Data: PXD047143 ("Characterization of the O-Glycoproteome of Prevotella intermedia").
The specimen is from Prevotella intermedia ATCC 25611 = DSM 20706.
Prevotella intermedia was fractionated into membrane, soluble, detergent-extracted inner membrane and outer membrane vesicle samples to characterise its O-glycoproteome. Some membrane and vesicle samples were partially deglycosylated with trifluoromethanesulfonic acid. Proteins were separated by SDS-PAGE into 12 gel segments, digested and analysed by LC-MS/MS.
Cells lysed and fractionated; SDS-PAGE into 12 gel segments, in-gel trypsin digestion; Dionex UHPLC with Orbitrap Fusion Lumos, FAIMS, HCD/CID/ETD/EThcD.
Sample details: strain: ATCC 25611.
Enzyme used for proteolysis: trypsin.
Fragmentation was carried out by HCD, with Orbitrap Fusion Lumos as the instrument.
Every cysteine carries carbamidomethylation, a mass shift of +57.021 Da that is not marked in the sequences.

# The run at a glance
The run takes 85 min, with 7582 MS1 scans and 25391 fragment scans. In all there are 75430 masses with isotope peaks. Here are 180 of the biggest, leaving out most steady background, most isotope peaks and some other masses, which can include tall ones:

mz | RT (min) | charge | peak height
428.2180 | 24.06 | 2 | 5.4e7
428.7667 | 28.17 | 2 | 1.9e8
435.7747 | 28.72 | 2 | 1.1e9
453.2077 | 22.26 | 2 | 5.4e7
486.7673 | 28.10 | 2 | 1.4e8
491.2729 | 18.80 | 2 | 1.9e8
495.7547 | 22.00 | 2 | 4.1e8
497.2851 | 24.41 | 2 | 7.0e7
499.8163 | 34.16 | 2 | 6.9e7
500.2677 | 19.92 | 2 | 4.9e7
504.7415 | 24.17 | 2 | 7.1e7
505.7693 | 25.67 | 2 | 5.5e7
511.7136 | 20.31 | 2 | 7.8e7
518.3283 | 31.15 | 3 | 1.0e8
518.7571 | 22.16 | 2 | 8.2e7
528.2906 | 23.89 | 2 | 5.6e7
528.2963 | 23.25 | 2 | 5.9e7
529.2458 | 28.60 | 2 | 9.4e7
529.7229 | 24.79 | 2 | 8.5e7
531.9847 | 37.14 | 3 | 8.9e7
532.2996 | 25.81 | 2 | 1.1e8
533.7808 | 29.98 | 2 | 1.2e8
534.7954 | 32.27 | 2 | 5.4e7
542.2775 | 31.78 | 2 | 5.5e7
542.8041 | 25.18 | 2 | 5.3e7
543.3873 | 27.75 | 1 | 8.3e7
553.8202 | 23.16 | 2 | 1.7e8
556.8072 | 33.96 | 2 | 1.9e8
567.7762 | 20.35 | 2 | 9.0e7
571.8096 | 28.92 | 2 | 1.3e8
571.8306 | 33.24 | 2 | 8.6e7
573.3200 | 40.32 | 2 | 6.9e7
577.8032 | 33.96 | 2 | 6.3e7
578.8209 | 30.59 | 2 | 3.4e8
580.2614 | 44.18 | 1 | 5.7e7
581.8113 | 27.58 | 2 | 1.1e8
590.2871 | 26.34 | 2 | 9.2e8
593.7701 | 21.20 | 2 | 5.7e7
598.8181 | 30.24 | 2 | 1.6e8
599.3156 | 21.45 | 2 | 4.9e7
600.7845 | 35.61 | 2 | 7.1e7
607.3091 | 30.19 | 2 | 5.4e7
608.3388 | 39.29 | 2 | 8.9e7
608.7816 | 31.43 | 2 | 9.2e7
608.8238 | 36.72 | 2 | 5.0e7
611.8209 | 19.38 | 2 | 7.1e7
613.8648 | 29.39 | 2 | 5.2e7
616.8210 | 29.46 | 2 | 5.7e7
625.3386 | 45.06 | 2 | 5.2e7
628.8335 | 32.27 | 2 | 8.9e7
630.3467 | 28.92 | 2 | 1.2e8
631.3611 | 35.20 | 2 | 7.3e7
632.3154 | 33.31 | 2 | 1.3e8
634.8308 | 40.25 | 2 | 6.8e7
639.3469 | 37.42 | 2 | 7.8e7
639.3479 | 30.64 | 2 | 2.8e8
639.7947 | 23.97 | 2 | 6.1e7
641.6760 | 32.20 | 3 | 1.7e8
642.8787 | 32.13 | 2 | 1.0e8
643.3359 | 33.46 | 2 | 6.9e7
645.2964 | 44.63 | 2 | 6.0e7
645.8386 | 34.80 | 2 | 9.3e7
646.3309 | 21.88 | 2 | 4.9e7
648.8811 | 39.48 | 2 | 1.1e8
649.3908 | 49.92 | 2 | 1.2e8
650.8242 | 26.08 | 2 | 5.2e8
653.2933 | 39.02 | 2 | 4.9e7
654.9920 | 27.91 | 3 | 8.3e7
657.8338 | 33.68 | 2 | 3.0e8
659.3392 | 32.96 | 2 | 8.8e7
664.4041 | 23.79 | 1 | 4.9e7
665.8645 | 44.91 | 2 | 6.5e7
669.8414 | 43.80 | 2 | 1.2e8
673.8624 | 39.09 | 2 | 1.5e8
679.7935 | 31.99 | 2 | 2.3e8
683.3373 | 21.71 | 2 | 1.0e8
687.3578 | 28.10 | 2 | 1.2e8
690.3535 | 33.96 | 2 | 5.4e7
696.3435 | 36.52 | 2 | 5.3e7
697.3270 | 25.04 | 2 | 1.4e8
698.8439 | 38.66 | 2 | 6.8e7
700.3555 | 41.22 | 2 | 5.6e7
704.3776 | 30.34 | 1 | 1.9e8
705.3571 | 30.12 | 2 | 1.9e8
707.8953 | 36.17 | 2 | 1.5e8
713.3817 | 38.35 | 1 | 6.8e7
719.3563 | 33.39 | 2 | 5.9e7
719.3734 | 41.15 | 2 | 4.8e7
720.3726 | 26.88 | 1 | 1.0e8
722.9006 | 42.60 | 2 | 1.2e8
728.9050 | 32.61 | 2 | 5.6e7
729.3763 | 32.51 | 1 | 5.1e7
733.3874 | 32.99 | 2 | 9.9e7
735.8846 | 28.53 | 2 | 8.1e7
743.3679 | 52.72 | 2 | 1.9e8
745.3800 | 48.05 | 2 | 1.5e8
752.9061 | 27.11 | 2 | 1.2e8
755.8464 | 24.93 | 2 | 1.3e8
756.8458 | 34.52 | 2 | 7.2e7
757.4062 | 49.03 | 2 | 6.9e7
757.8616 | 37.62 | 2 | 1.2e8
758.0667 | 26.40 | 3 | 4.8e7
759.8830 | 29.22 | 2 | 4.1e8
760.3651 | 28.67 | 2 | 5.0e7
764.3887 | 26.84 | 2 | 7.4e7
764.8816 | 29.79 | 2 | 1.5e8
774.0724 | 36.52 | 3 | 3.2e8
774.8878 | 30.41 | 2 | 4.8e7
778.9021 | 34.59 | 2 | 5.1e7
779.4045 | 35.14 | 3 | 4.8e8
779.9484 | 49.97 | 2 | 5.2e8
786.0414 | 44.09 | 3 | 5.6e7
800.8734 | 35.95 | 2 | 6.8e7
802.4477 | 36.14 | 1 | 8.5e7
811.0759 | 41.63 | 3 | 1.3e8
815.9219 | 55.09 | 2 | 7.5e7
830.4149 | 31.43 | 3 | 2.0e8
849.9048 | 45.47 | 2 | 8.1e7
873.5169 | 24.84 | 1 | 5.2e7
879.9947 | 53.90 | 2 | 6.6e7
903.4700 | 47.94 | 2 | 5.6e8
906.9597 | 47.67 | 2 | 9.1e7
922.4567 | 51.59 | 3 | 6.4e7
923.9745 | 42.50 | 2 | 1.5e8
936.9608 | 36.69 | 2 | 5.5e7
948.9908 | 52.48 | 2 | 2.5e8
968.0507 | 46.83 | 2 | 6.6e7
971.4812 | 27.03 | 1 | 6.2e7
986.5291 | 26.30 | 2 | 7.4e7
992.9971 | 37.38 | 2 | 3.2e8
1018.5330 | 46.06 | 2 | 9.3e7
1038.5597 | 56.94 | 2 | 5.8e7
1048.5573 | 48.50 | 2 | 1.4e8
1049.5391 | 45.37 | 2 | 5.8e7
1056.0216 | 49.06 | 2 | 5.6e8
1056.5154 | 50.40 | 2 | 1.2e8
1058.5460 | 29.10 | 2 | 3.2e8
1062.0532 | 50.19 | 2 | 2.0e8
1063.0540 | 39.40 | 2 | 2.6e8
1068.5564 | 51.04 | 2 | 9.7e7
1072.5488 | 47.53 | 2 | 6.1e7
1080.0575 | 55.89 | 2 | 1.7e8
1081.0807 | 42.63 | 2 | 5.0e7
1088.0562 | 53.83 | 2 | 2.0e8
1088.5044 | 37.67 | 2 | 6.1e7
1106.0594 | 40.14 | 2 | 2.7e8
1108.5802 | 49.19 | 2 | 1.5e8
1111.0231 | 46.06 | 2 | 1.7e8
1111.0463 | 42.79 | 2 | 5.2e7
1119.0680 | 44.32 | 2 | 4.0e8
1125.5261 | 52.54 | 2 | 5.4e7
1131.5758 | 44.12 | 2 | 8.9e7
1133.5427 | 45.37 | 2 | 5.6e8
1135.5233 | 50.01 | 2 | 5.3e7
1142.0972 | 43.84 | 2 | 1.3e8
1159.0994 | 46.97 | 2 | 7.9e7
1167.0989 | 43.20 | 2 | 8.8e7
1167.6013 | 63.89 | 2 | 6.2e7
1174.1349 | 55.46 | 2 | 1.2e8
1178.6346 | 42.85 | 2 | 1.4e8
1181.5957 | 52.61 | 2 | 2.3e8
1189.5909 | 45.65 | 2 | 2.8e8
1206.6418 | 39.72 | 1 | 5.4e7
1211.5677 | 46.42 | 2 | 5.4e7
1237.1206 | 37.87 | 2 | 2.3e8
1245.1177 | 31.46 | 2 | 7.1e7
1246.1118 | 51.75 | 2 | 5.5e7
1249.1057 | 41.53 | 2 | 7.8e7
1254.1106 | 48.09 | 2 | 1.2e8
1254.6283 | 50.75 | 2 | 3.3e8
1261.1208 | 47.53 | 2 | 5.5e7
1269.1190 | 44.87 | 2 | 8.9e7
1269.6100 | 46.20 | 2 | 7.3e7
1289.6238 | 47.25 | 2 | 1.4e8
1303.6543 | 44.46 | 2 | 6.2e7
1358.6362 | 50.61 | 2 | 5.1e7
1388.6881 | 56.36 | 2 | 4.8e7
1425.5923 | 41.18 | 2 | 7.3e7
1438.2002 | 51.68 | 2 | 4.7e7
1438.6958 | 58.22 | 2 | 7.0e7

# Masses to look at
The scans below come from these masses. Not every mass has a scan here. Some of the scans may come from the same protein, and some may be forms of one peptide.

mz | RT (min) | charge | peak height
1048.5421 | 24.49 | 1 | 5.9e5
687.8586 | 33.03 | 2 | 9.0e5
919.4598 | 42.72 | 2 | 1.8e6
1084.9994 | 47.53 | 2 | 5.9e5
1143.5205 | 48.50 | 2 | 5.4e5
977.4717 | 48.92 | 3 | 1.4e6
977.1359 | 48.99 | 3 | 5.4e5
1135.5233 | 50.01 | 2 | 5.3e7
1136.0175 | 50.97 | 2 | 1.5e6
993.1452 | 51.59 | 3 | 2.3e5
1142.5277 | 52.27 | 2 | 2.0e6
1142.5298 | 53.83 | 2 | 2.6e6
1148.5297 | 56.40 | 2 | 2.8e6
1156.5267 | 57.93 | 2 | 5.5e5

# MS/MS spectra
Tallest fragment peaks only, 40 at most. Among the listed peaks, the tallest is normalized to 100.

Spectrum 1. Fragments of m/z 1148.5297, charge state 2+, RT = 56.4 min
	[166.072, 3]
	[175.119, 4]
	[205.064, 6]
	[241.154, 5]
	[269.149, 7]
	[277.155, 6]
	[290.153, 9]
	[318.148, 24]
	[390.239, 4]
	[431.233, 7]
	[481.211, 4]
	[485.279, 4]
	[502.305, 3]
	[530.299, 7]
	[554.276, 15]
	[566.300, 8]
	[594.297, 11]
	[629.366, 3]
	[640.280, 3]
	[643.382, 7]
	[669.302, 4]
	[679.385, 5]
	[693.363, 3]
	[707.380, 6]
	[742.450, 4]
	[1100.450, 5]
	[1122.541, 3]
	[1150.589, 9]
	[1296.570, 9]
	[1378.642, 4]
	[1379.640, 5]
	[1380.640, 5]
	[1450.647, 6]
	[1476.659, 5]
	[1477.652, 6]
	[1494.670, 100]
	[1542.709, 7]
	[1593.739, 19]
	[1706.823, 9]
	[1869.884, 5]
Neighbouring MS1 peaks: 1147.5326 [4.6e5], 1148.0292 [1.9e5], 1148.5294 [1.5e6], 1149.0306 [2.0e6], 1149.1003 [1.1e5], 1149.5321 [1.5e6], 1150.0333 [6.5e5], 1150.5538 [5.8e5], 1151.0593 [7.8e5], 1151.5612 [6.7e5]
Explained peaks: no assignments
Shortlist: unassigned

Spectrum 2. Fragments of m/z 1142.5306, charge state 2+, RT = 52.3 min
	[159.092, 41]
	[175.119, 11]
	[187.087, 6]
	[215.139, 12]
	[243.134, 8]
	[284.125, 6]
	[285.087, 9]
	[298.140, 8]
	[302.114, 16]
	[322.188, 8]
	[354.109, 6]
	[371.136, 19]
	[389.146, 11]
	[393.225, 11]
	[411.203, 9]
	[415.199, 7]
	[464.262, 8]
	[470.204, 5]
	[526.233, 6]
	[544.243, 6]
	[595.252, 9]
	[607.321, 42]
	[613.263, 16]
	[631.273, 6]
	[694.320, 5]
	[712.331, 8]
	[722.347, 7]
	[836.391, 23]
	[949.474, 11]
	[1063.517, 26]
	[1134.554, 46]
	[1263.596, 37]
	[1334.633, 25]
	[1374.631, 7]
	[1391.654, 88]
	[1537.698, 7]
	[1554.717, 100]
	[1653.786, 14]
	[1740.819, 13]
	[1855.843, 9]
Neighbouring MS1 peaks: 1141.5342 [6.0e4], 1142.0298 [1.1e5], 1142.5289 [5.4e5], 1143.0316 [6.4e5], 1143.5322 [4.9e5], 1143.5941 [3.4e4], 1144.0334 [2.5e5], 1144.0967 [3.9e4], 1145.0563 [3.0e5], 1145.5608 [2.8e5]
Explained peaks:
* 159.09 = immonium W
* 175.12 = y1
* 215.14 = a2
* 243.13 = b2
* 302.11 = int WD
* 322.19 = y2
* 371.14 = int WDS-H2O
* 389.15 = int WDS
* 393.23 = y3
* 411.20 = b3-H2O
* 415.20 = int LWD
* 464.26 = y4
* 526.23 = b4-H2O
* 544.24 = b4
* 607.32 = y5
* 613.26 = b5-H2O
* 631.27 = b5
* 712.33 = b6-H2O
* 722.35 = y6
* 836.39 = y7
* 949.47 = y8
* 1063.52 = y9
* 1134.55 = y10
* 1263.60 = y11
* 1334.63 = y12
* 1374.63 = y13-NH3
* 1391.65 = y13
* 1537.70 = y14-NH3
* 1554.72 = y14
* 1653.79 = y15
* 1740.82 = y16
* 1855.84 = y17
Shortlist: {"ELWDSVYGAEANINDE[+14.0157]AAFR": "90%"}

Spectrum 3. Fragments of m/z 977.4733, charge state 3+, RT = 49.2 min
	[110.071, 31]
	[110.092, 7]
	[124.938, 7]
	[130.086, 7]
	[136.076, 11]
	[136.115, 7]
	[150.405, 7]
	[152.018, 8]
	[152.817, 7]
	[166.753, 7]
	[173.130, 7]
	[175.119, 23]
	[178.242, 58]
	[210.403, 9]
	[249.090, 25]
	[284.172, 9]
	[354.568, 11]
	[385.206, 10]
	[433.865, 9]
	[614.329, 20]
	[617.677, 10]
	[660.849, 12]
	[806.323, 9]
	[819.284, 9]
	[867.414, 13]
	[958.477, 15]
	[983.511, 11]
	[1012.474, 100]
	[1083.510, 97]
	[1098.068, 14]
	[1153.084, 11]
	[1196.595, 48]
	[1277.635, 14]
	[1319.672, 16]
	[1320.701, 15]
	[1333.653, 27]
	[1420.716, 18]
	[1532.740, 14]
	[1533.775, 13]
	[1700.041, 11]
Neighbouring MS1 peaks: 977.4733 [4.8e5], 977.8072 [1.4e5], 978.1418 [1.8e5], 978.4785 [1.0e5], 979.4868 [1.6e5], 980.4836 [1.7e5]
Explained peaks:
* 110.07 = immonium H
* 136.08 = immonium Y
* 175.12 = y1
* 249.09 = b2
* 614.33 = y4
* 867.41 = b14²⁺
* 983.51 = y16²⁺
* 1012.47 = y8
* 1083.51 = y9
* 1153.08 = y19-NH3²⁺
* 1196.60 = y10
* 1333.65 = y11
* 1532.74 = b13-CH4SO
Shortlist: {"M[+15.9949]TETEQIDKYILDHIAPEGDYLYR picked at isotope +1": "90%"}

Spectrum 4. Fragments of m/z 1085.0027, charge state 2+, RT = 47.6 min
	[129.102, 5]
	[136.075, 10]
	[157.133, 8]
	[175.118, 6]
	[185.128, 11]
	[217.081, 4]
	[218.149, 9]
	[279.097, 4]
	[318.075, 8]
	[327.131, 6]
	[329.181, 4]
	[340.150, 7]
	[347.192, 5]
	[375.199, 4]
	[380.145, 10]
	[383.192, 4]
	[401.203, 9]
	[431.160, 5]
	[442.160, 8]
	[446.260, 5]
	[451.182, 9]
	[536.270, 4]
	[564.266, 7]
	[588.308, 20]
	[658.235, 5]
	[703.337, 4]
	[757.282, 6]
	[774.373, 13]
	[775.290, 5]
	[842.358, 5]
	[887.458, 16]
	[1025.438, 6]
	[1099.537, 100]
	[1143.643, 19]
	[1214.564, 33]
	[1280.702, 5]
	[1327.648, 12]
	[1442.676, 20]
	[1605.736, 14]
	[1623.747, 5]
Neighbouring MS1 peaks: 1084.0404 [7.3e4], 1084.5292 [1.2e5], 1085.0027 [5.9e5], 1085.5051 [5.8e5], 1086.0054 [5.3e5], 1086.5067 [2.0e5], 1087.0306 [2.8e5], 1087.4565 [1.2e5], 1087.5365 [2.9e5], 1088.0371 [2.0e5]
Explained peaks:
* 136.08 = immonium Y
* 157.13 = a2
* 175.12 = y1
* 185.13 = b2
* 217.08 = int TD
* 279.10 = int DY
* 327.13 = int YY
* 375.20 = y3
* 380.15 = int TDY
* 383.19 = b4-H2O
* 401.20 = b4
* 442.16 = int DYY
* 536.27 = a5
* 564.27 = b5
* 588.31 = y5
* 703.34 = y6
* 774.37 = y7
* 842.36 = b7
* 887.46 = y8
* 1099.54 = y10
* 1214.56 = y11
* 1327.65 = y12
* 1442.68 = y13
* 1605.74 = y14
Shortlist: {"AITDYYDIDPDIADNVAER": "99%"}

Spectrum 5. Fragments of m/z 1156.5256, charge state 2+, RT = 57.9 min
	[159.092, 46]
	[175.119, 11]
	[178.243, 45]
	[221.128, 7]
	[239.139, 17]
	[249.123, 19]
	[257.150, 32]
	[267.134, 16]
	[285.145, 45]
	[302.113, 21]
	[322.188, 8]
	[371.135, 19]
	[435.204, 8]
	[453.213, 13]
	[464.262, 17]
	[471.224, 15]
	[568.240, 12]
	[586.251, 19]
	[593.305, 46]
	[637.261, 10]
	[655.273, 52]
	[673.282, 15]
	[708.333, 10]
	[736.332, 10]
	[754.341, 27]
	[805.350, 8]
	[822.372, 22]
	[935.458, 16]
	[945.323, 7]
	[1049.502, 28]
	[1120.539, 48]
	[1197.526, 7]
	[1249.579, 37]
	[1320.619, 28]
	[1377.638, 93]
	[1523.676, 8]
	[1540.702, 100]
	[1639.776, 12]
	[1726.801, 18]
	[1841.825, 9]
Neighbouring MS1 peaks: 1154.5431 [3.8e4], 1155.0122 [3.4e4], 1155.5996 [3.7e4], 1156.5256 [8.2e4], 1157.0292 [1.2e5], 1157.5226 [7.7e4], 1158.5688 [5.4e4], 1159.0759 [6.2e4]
Relative to scan 2, this peptide measures about 27.99 Da heavier. The peaks in common include scan 2's y1, y2 and y4.
Explained peaks:
* 159.09 = immonium W
* 175.12 = y1
* 257.15 = a2
* 267.13 = b2-H2O
* 285.15 = b2
* 302.11 = int WD
* 322.19 = y2
* 453.21 = b3-H2O
* 464.26 = y4
* 471.22 = b3
* 568.24 = b4-H2O
* 586.25 = b4
* 593.31 = y5
* 655.27 = b5-H2O
* 673.28 = b5
* 708.33 = y6
* 754.34 = b6-H2O
* 805.35 = y7-NH3
* 822.37 = y7
* 935.46 = y8
* 1049.50 = y9
* 1120.54 = y10
* 1249.58 = y11
* 1320.62 = y12
* 1377.64 = y13
* 1523.68 = y14-NH3
* 1540.70 = y14
* 1639.78 = y15
* 1726.80 = y16
* 1841.83 = y17
Shortlist: {"[+42.0106]-ELWDSVYGAEANINDEAAFR": "65%", "another sequence or form": "35%"}

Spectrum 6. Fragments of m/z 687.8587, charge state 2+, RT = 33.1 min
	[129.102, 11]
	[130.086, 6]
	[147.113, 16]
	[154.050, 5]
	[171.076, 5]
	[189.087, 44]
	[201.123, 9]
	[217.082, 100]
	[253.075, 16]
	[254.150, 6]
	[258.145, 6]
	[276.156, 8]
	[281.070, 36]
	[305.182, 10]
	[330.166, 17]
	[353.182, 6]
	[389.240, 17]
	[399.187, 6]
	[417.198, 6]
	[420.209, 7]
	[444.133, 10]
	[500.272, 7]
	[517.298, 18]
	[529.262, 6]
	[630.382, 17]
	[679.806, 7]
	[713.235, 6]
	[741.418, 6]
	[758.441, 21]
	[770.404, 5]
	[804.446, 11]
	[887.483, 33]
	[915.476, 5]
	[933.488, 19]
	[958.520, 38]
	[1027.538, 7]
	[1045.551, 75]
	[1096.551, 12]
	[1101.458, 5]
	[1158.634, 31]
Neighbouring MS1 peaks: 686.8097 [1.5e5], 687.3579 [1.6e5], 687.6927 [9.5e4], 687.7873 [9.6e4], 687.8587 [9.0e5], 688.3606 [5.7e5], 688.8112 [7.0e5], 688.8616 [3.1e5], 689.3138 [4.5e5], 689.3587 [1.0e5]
Explained peaks:
* 129.10 = y1-H2O
* 130.09 = y1-NH3
* 147.11 = y1
* 189.09 = a2
* 201.12 = int LS
* 217.08 = b2
* 258.15 = y2-H2O
* 276.16 = y2
* 330.17 = b3
* 389.24 = y3
* 399.19 = b4-H2O
* 417.20 = b4
* 500.27 = y4-NH3
* 517.30 = y4
* 630.38 = y5
* 741.42 = y6-NH3
* 758.44 = y6
* 887.48 = y7
* 958.52 = y8
* 1027.54 = y9-H2O
* 1045.55 = y9
* 1158.63 = y10
Shortlist: {"SELSAEQLQLEK": "99%"}

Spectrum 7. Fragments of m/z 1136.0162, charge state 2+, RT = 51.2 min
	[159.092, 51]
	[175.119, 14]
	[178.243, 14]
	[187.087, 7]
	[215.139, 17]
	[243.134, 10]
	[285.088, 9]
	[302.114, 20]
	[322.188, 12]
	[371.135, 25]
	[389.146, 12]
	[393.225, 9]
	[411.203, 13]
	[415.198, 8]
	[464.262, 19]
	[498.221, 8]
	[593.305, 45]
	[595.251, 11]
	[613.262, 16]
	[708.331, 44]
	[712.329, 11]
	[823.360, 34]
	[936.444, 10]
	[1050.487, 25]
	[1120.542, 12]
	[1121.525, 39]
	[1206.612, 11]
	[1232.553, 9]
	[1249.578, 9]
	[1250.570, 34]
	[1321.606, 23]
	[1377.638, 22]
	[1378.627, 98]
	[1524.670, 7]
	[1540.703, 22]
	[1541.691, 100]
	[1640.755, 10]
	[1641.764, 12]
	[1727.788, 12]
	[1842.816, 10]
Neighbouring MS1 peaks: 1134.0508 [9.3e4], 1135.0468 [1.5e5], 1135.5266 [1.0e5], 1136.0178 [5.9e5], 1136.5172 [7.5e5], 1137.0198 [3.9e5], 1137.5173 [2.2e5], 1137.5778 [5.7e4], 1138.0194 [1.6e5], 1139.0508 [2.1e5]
Compared with scan 2, the neutral mass is about 13.03 Da lighter. The peaks in common include scan 2's b2, y1, y2, y3 and y4. Shifted by that mass: scan 2's y7 to 823.36, y8 to 936.44, y9 to 1050.49, y10 to 1121.53, y11 to 1250.57.
Explained peaks:
* 159.09 = immonium W
* 175.12 = y1
* 215.14 = a2
* 243.13 = b2
* 302.11 = int WD
* 322.19 = y2
* 371.14 = int WDS-H2O
* 389.15 = int WDS
* 393.23 = y3
* 411.20 = b3-H2O
* 415.20 = int LWD
* 464.26 = y4
* 593.31 = y5
* 613.26 = b5-H2O
* 708.33 = y6
* 712.33 = b6-H2O
* 823.36 = y7
* 936.44 = y8
* 1050.49 = y9
* 1121.53 = y10
* 1232.55 = y11-H2O
* 1250.57 = y11
* 1321.61 = y12
* 1378.63 = y13
* 1524.67 = y14-NH3
* 1541.69 = y14
* 1640.76 = y15
* 1641.76 = y15 13C
* 1727.79 = y16
* 1842.82 = y17
Shortlist: {"ELWDSVYGAEANIN[+0.9840]DEAAFR": "99%"}

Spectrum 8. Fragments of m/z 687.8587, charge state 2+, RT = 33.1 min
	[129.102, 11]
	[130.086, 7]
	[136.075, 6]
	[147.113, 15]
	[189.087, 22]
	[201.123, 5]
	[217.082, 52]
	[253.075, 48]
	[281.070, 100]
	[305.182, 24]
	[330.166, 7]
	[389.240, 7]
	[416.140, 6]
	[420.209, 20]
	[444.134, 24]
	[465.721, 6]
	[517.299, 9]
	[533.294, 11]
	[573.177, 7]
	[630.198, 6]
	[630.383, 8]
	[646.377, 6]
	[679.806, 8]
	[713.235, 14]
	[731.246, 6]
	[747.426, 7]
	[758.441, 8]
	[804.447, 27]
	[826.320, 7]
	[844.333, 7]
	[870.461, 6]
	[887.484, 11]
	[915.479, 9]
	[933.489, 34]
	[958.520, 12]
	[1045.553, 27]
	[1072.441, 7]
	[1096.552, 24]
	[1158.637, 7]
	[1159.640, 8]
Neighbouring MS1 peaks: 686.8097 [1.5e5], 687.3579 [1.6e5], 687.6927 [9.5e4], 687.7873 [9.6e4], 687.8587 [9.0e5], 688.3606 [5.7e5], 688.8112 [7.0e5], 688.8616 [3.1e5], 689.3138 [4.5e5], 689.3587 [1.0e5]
Same precursor as scan 6 and at about the same time. The peaks in common include that scan's y3, y4, y5, y6, y7, y8, y9 and y10.
Explained peaks:
* 129.10 = y1-H2O
* 130.09 = y1-NH3
* 147.11 = y1
* 189.09 = a2
* 217.08 = b2
* 330.17 = b3
* 389.24 = y3
* 517.30 = y4
* 630.38 = y5
* 758.44 = y6
* 870.46 = y7-NH3
* 887.48 = y7
* 958.52 = y8
* 1045.55 = y9
* 1158.64 = y10
* 1159.64 = y10 13C
Shortlist: {"SELSAEQLQLEK": "99%"}

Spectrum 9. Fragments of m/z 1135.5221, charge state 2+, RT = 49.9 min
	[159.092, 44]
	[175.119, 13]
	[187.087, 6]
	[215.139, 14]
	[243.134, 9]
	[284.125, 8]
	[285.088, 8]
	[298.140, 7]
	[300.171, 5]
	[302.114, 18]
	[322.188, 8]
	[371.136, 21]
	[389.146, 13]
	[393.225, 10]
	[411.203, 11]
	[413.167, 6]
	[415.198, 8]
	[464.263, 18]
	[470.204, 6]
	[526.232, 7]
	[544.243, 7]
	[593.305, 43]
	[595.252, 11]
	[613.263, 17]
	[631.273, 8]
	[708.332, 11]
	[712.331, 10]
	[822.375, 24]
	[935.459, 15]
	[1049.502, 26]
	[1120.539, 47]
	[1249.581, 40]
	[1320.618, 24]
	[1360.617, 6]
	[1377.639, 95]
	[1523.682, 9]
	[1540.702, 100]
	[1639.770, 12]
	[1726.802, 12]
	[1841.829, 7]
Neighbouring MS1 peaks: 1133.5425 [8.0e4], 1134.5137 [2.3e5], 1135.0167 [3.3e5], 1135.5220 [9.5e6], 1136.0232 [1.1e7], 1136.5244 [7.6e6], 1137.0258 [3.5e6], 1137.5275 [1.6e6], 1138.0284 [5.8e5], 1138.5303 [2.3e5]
Against scan 7, the neutral mass is about 0.99 Da lighter. The peaks in common include that scan's b2, y1, y2, y3, y4, y5 and y6. Shifted by that mass: that scan's y7 to 822.38, y8 to 935.46, y9 to 1049.50, y10 to 1120.54, y11 to 1249.58.
Explained peaks:
* 159.09 = immonium W
* 175.12 = y1
* 215.14 = a2
* 243.13 = b2
* 300.17 = int LW
* 302.11 = int WD
* 322.19 = y2
* 371.14 = int WDS-H2O
* 389.15 = int WDS
* 393.23 = y3
* 411.20 = b3-H2O
* 415.20 = int LWD
* 464.26 = y4
* 526.23 = b4-H2O
* 544.24 = b4
* 593.31 = y5
* 613.26 = b5-H2O
* 631.27 = b5
* 708.33 = y6
* 712.33 = b6-H2O
* 822.38 = y7
* 935.46 = y8
* 1049.50 = y9
* 1120.54 = y10
* 1249.58 = y11
* 1320.62 = y12
* 1360.62 = y13-NH3
* 1377.64 = y13
* 1523.68 = y14-NH3
* 1540.70 = y14
* 1639.77 = y15
* 1726.80 = y16
* 1841.83 = y17
Shortlist: {"ELWDSVYGAEANINDEAAFR": "99%"}

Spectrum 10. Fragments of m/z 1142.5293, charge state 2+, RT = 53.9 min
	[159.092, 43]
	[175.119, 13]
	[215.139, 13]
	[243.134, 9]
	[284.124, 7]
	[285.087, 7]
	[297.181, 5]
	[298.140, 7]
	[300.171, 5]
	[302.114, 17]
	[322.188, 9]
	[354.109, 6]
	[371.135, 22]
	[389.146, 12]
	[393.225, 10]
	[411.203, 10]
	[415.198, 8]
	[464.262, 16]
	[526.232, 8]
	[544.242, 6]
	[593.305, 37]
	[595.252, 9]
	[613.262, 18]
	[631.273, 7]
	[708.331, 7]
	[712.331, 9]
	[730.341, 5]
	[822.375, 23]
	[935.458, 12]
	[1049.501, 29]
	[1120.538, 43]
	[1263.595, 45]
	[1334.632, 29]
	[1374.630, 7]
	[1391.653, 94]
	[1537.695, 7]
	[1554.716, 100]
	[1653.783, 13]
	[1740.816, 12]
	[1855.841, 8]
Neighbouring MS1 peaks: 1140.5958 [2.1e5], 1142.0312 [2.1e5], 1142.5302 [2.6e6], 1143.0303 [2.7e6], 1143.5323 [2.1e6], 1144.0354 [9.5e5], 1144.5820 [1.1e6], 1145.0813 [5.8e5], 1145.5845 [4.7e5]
Same precursor as scan 2, but 2 min later. A modification may sit on another residue here, which would move the fragments between the two sites. The peaks in common include that scan's y4, y11, y12, y13, y14, y15, y16 and y17.
Explained peaks:
* 159.09 = immonium W
* 175.12 = y1
* 215.14 = a2
* 243.13 = b2
* 300.17 = int LW
* 302.11 = int WD
* 322.19 = y2
* 371.14 = int WDS-H2O
* 389.15 = int WDS
* 393.23 = y3
* 411.20 = b3-H2O
* 415.20 = int LWD
* 464.26 = y4
* 526.23 = b4-H2O
* 544.24 = b4
* 593.31 = y5
* 613.26 = b5-H2O
* 631.27 = b5
* 708.33 = y6
* 712.33 = b6-H2O
* 730.34 = b6
* 822.38 = y7
* 935.46 = y8
* 1049.50 = y9
* 1120.54 = y10
* 1263.60 = y11
* 1334.63 = y12
* 1374.63 = y13-NH3
* 1391.65 = y13
* 1537.70 = y14-NH3
* 1554.72 = y14
* 1653.78 = y15
* 1740.82 = y16
* 1855.84 = y17
Shortlist: {"ELWDSVYGAE[+14.0157]ANINDEAAFR": "90%"}

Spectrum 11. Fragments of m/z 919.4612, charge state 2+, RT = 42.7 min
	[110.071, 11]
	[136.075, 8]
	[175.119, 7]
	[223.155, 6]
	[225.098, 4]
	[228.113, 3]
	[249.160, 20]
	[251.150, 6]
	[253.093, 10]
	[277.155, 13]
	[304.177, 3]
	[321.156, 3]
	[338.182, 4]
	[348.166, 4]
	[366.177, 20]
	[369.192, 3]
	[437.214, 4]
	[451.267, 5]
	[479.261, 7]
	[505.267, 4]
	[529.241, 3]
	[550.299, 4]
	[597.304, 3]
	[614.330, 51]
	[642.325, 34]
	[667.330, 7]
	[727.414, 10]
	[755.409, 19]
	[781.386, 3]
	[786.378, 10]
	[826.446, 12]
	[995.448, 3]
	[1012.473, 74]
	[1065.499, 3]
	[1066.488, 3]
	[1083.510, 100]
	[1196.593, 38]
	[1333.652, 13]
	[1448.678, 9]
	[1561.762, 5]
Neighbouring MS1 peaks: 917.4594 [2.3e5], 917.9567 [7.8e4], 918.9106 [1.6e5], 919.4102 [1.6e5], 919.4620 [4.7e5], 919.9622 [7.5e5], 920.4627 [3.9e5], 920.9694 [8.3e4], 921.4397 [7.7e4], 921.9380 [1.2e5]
Explained peaks:
* 110.07 = immonium H
* 136.08 = immonium Y
* 175.12 = y1
* 223.16 = int HI-CO
* 225.10 = int DH-CO
* 249.16 = a2
* 251.15 = int HI
* 253.09 = int DH
* 277.16 = b2
* 321.16 = y2-NH3
* 338.18 = y2
* 366.18 = int LDH
* 437.21 = int DHIA
* 451.27 = y3
* 479.26 = int ILDH
* 505.27 = b4
* 597.30 = y4-NH3
* 614.33 = y4
* 642.33 = b5
* 667.33 = y11²⁺
* 727.41 = a6
* 755.41 = b6
* 781.39 = y13²⁺
* 786.38 = y6
* 826.45 = b7
* 995.45 = y8-NH3
* 1012.47 = y8
* 1065.50 = y9-H2O
* 1066.49 = y9-NH3
* 1083.51 = y9
* 1196.59 = y10
* 1333.65 = y11
* 1448.68 = y12
* 1561.76 = y13
Shortlist: {"YILDHIAPEGDYLYR": "99%"}

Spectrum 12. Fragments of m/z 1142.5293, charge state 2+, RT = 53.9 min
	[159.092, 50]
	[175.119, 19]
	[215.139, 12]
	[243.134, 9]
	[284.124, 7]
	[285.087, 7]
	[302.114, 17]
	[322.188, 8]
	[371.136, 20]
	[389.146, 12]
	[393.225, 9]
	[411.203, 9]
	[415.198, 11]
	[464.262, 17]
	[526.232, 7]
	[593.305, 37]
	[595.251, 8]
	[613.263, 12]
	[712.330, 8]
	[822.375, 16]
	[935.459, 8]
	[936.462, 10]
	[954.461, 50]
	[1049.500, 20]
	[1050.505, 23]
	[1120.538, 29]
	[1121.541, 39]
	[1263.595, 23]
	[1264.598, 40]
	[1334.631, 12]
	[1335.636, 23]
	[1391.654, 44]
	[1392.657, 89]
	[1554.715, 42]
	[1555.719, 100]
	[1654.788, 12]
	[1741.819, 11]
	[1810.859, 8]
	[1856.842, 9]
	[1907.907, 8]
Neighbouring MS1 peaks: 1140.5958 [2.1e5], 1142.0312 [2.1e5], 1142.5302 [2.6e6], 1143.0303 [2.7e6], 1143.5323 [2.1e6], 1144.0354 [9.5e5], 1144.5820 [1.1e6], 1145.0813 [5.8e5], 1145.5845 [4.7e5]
Same precursor as scan 10 and at about the same time. Shared peaks include that scan's y7, y8, y9, y10, y11, y12, y13 and y14.
Explained peaks:
* 159.09 = immonium W
* 175.12 = y1
* 215.14 = a2
* 243.13 = b2
* 302.11 = int WD
* 322.19 = y2
* 371.14 = int WDS-H2O
* 389.15 = int WDS
* 393.23 = y3
* 411.20 = b3-H2O
* 415.20 = int LWD
* 464.26 = y4
* 526.23 = b4-H2O
* 593.31 = y5
* 613.26 = b5-H2O
* 712.33 = b6-H2O
* 822.38 = y7
* 935.46 = y8
* 1049.50 = y9
* 1050.51 = y9 13C
* 1120.54 = y10
* 1121.54 = y10 13C
* 1263.60 = y11
* 1334.63 = y12
* 1391.65 = y13
* 1554.72 = y14
Shortlist: {"ELWDSVYGAE[+14.0157]ANINDEAAFR": "90%"}

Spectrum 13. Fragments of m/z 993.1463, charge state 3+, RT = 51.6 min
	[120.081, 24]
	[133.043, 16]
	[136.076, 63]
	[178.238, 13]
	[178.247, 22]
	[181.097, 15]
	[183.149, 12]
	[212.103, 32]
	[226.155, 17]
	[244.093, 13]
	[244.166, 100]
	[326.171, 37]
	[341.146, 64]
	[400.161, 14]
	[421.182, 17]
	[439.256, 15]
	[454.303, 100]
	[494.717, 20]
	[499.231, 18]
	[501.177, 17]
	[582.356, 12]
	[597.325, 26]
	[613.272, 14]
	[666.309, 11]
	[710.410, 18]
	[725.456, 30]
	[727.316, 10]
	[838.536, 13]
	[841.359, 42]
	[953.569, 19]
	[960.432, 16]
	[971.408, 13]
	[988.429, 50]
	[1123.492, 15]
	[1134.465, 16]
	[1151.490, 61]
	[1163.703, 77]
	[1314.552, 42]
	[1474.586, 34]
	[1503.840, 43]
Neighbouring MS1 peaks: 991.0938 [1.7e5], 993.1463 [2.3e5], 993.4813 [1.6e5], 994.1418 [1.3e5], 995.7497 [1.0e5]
Explained peaks:
* 120.08 = immonium F
* 133.04 = immonium C(cam)
* 136.08 = immonium Y
* 212.10 = int PN
* 226.16 = y2-H2O
* 244.09 = int NE
* 244.17 = y2
* 326.17 = int PLD
* 341.15 = int PNE
* 400.16 = b3
* 421.18 = b7²⁺
* 439.26 = int PLDI
* 454.30 = y4
* 494.72 = b8²⁺
* 499.23 = b4
* 501.18 = int CPNE
* 582.36 = y11²⁺
* 597.33 = int PLDISA
* 613.27 = b5
* 666.31 = int PNEPLD
* 725.46 = y7
* 727.32 = b6
* 838.54 = y8
* 841.36 = b7
* 953.57 = y9
* 960.43 = a8
* 971.41 = b8-NH3
* 988.43 = b8
* 1123.49 = a9
* 1134.47 = b9-NH3
* 1151.49 = b9
* 1163.70 = y11
* 1314.55 = b10
* 1474.59 = b11
* 1503.84 = y14
Shortlist: {"HFDVNNNFYYCPNEPLDISAIPLPK": "99%"}

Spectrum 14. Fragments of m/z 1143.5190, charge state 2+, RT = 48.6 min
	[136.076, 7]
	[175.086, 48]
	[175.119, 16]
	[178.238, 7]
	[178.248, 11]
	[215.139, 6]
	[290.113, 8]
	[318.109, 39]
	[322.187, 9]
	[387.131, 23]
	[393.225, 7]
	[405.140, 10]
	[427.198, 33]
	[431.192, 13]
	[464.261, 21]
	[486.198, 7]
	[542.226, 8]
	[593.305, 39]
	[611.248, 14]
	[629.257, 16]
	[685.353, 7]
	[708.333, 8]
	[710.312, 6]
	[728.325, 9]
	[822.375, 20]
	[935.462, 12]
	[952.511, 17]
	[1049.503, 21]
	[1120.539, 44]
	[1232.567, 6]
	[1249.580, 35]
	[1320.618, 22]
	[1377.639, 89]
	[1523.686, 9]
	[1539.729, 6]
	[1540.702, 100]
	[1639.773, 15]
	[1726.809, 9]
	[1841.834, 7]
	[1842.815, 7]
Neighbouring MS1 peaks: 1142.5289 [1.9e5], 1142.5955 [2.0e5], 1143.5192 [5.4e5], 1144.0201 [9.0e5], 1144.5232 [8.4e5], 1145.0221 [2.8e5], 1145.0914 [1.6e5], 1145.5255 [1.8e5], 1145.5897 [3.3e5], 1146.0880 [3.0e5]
Against scan 9, the neutral mass is about 15.99 Da heavier. Shared peaks include scan 9's y10, y11, y12, y13, y14, y15, y16 and y17.
Explained peaks:
* 136.08 = immonium Y
* 175.12 = y1
* 215.14 = a2
* 290.11 = int W[+15.9949]D-CO
* 318.11 = int W[+15.9949]D
* 322.19 = y2
* 387.13 = int W[+15.9949]DS-H2O
* 393.23 = y3
* 405.14 = int W[+15.9949]DS
* 427.20 = b3-H2O
* 431.19 = int LW[+15.9949]D
* 464.26 = y4
* 542.23 = b4-H2O
* 593.31 = y5
* 629.26 = b5-H2O
* 708.33 = y6
* 728.33 = b6-H2O
* 822.38 = y7
* 935.46 = y8
* 1049.50 = y9
* 1120.54 = y10
* 1249.58 = y11
* 1320.62 = y12
* 1377.64 = y13
* 1523.69 = y14-NH3
* 1540.70 = y14
* 1639.77 = y15
* 1726.81 = y16
* 1841.83 = y17
Shortlist: {"ELW[+15.9949]DSVYGAEANINDEAAFR": "70%", "another sequence or form": "30%"}

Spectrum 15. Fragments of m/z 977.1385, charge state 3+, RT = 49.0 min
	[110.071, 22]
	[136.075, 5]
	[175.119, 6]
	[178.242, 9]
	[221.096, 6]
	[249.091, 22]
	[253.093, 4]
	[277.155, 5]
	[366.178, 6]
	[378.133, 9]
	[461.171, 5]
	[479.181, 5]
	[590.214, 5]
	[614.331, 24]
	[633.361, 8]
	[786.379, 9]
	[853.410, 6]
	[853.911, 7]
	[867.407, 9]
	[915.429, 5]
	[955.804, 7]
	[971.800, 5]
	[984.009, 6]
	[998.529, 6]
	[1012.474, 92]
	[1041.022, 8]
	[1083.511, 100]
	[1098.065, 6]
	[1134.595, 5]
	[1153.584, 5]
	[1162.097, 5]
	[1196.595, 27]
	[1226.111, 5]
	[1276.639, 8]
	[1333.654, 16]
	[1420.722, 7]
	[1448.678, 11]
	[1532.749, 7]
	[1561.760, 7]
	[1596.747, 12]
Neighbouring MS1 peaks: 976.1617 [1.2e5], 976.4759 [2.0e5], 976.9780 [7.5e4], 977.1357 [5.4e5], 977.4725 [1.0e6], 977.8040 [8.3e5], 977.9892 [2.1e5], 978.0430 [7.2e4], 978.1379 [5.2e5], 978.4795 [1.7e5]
Relative to scan 11, the neutral mass is about 1091.49 Da heavier. The peaks in common include that scan's y4, y6, y8, y9, y10, y11, y12 and y13. Shifted by that mass: scan 11's b4 to 1596.75 (b13 here).
Explained peaks:
* 110.07 = immonium H
* 136.08 = immonium Y
* 175.12 = y1
* 221.10 = a2
* 249.09 = b2
* 253.09 = int DH
* 277.16 = int YI
* 366.18 = int LDH
* 378.13 = b3
* 461.17 = b4-H2O
* 479.18 = b4
* 590.21 = b5-H2O
* 614.33 = y4
* 786.38 = y6
* 867.41 = b14²⁺
* 915.43 = y7
* 955.80 = precursor-CH4SO³⁺
* 1012.47 = y8
* 1041.02 = y17²⁺
* 1083.51 = y9
* 1196.60 = y10
* 1226.11 = y20²⁺
* 1276.64 = y21²⁺
* 1333.65 = y11
* 1448.68 = y12
* 1532.75 = b13-CH4SO
* 1561.76 = y13
* 1596.75 = b13
Shortlist: {"M[+15.9949]TETEQIDKYILDHIAPEGDYLYR": "99%"}

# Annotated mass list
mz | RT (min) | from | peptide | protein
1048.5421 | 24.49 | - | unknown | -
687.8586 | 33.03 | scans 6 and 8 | SELSAEQLQLEK | Alpha-amylase (A0A2D3NG05)
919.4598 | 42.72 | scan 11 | YILDHIAPEGDYLYR | O-methyltransferase (A0A2M8TIG2)
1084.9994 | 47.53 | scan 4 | AITDYYDIDPDIADNVAER | Alpha-amylase (A0A2D3NG05)
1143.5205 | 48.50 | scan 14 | ELW[+15.9949]DSVYGAEANINDEAAFR (uncertain) | tig, if the peptide is right
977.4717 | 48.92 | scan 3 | M[+15.9949]TETEQIDKYILDHIAPEGDYLYR picked at isotope +1 | O-methyltransferase (A0A2M8TIG2)
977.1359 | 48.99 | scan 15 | M[+15.9949]TETEQIDKYILDHIAPEGDYLYR | O-methyltransferase (A0A2M8TIG2)
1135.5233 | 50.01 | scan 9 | ELWDSVYGAEANINDEAAFR | tig
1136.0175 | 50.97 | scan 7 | ELWDSVYGAEANIN[+0.9840]DEAAFR | tig
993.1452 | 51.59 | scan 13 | HFDVNNNFYYCPNEPLDISAIPLPK | a variant or close relative of Alpha-amylase (A0A2D3NG05)
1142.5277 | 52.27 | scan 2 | ELWDSVYGAEANINDE[+14.0157]AAFR | tig
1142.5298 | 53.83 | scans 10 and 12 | ELWDSVYGAE[+14.0157]ANINDEAAFR | tig
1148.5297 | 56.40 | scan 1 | unknown | -
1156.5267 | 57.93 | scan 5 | [+42.0106]-ELWDSVYGAEANINDEAAFR (uncertain) | tig, if the peptide is right

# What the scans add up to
- Scans 3, 11 and 15: 2 peptides of O-methyltransferase (CTM59_10785, A0A2M8TIG2). These scans cover residues 1-24 of its 212 residues.
- Scans 4, 6, 8 and 13: 3 peptides of Alpha-amylase (CTM50_11735, A0A2D3NG05) or of its close relatives.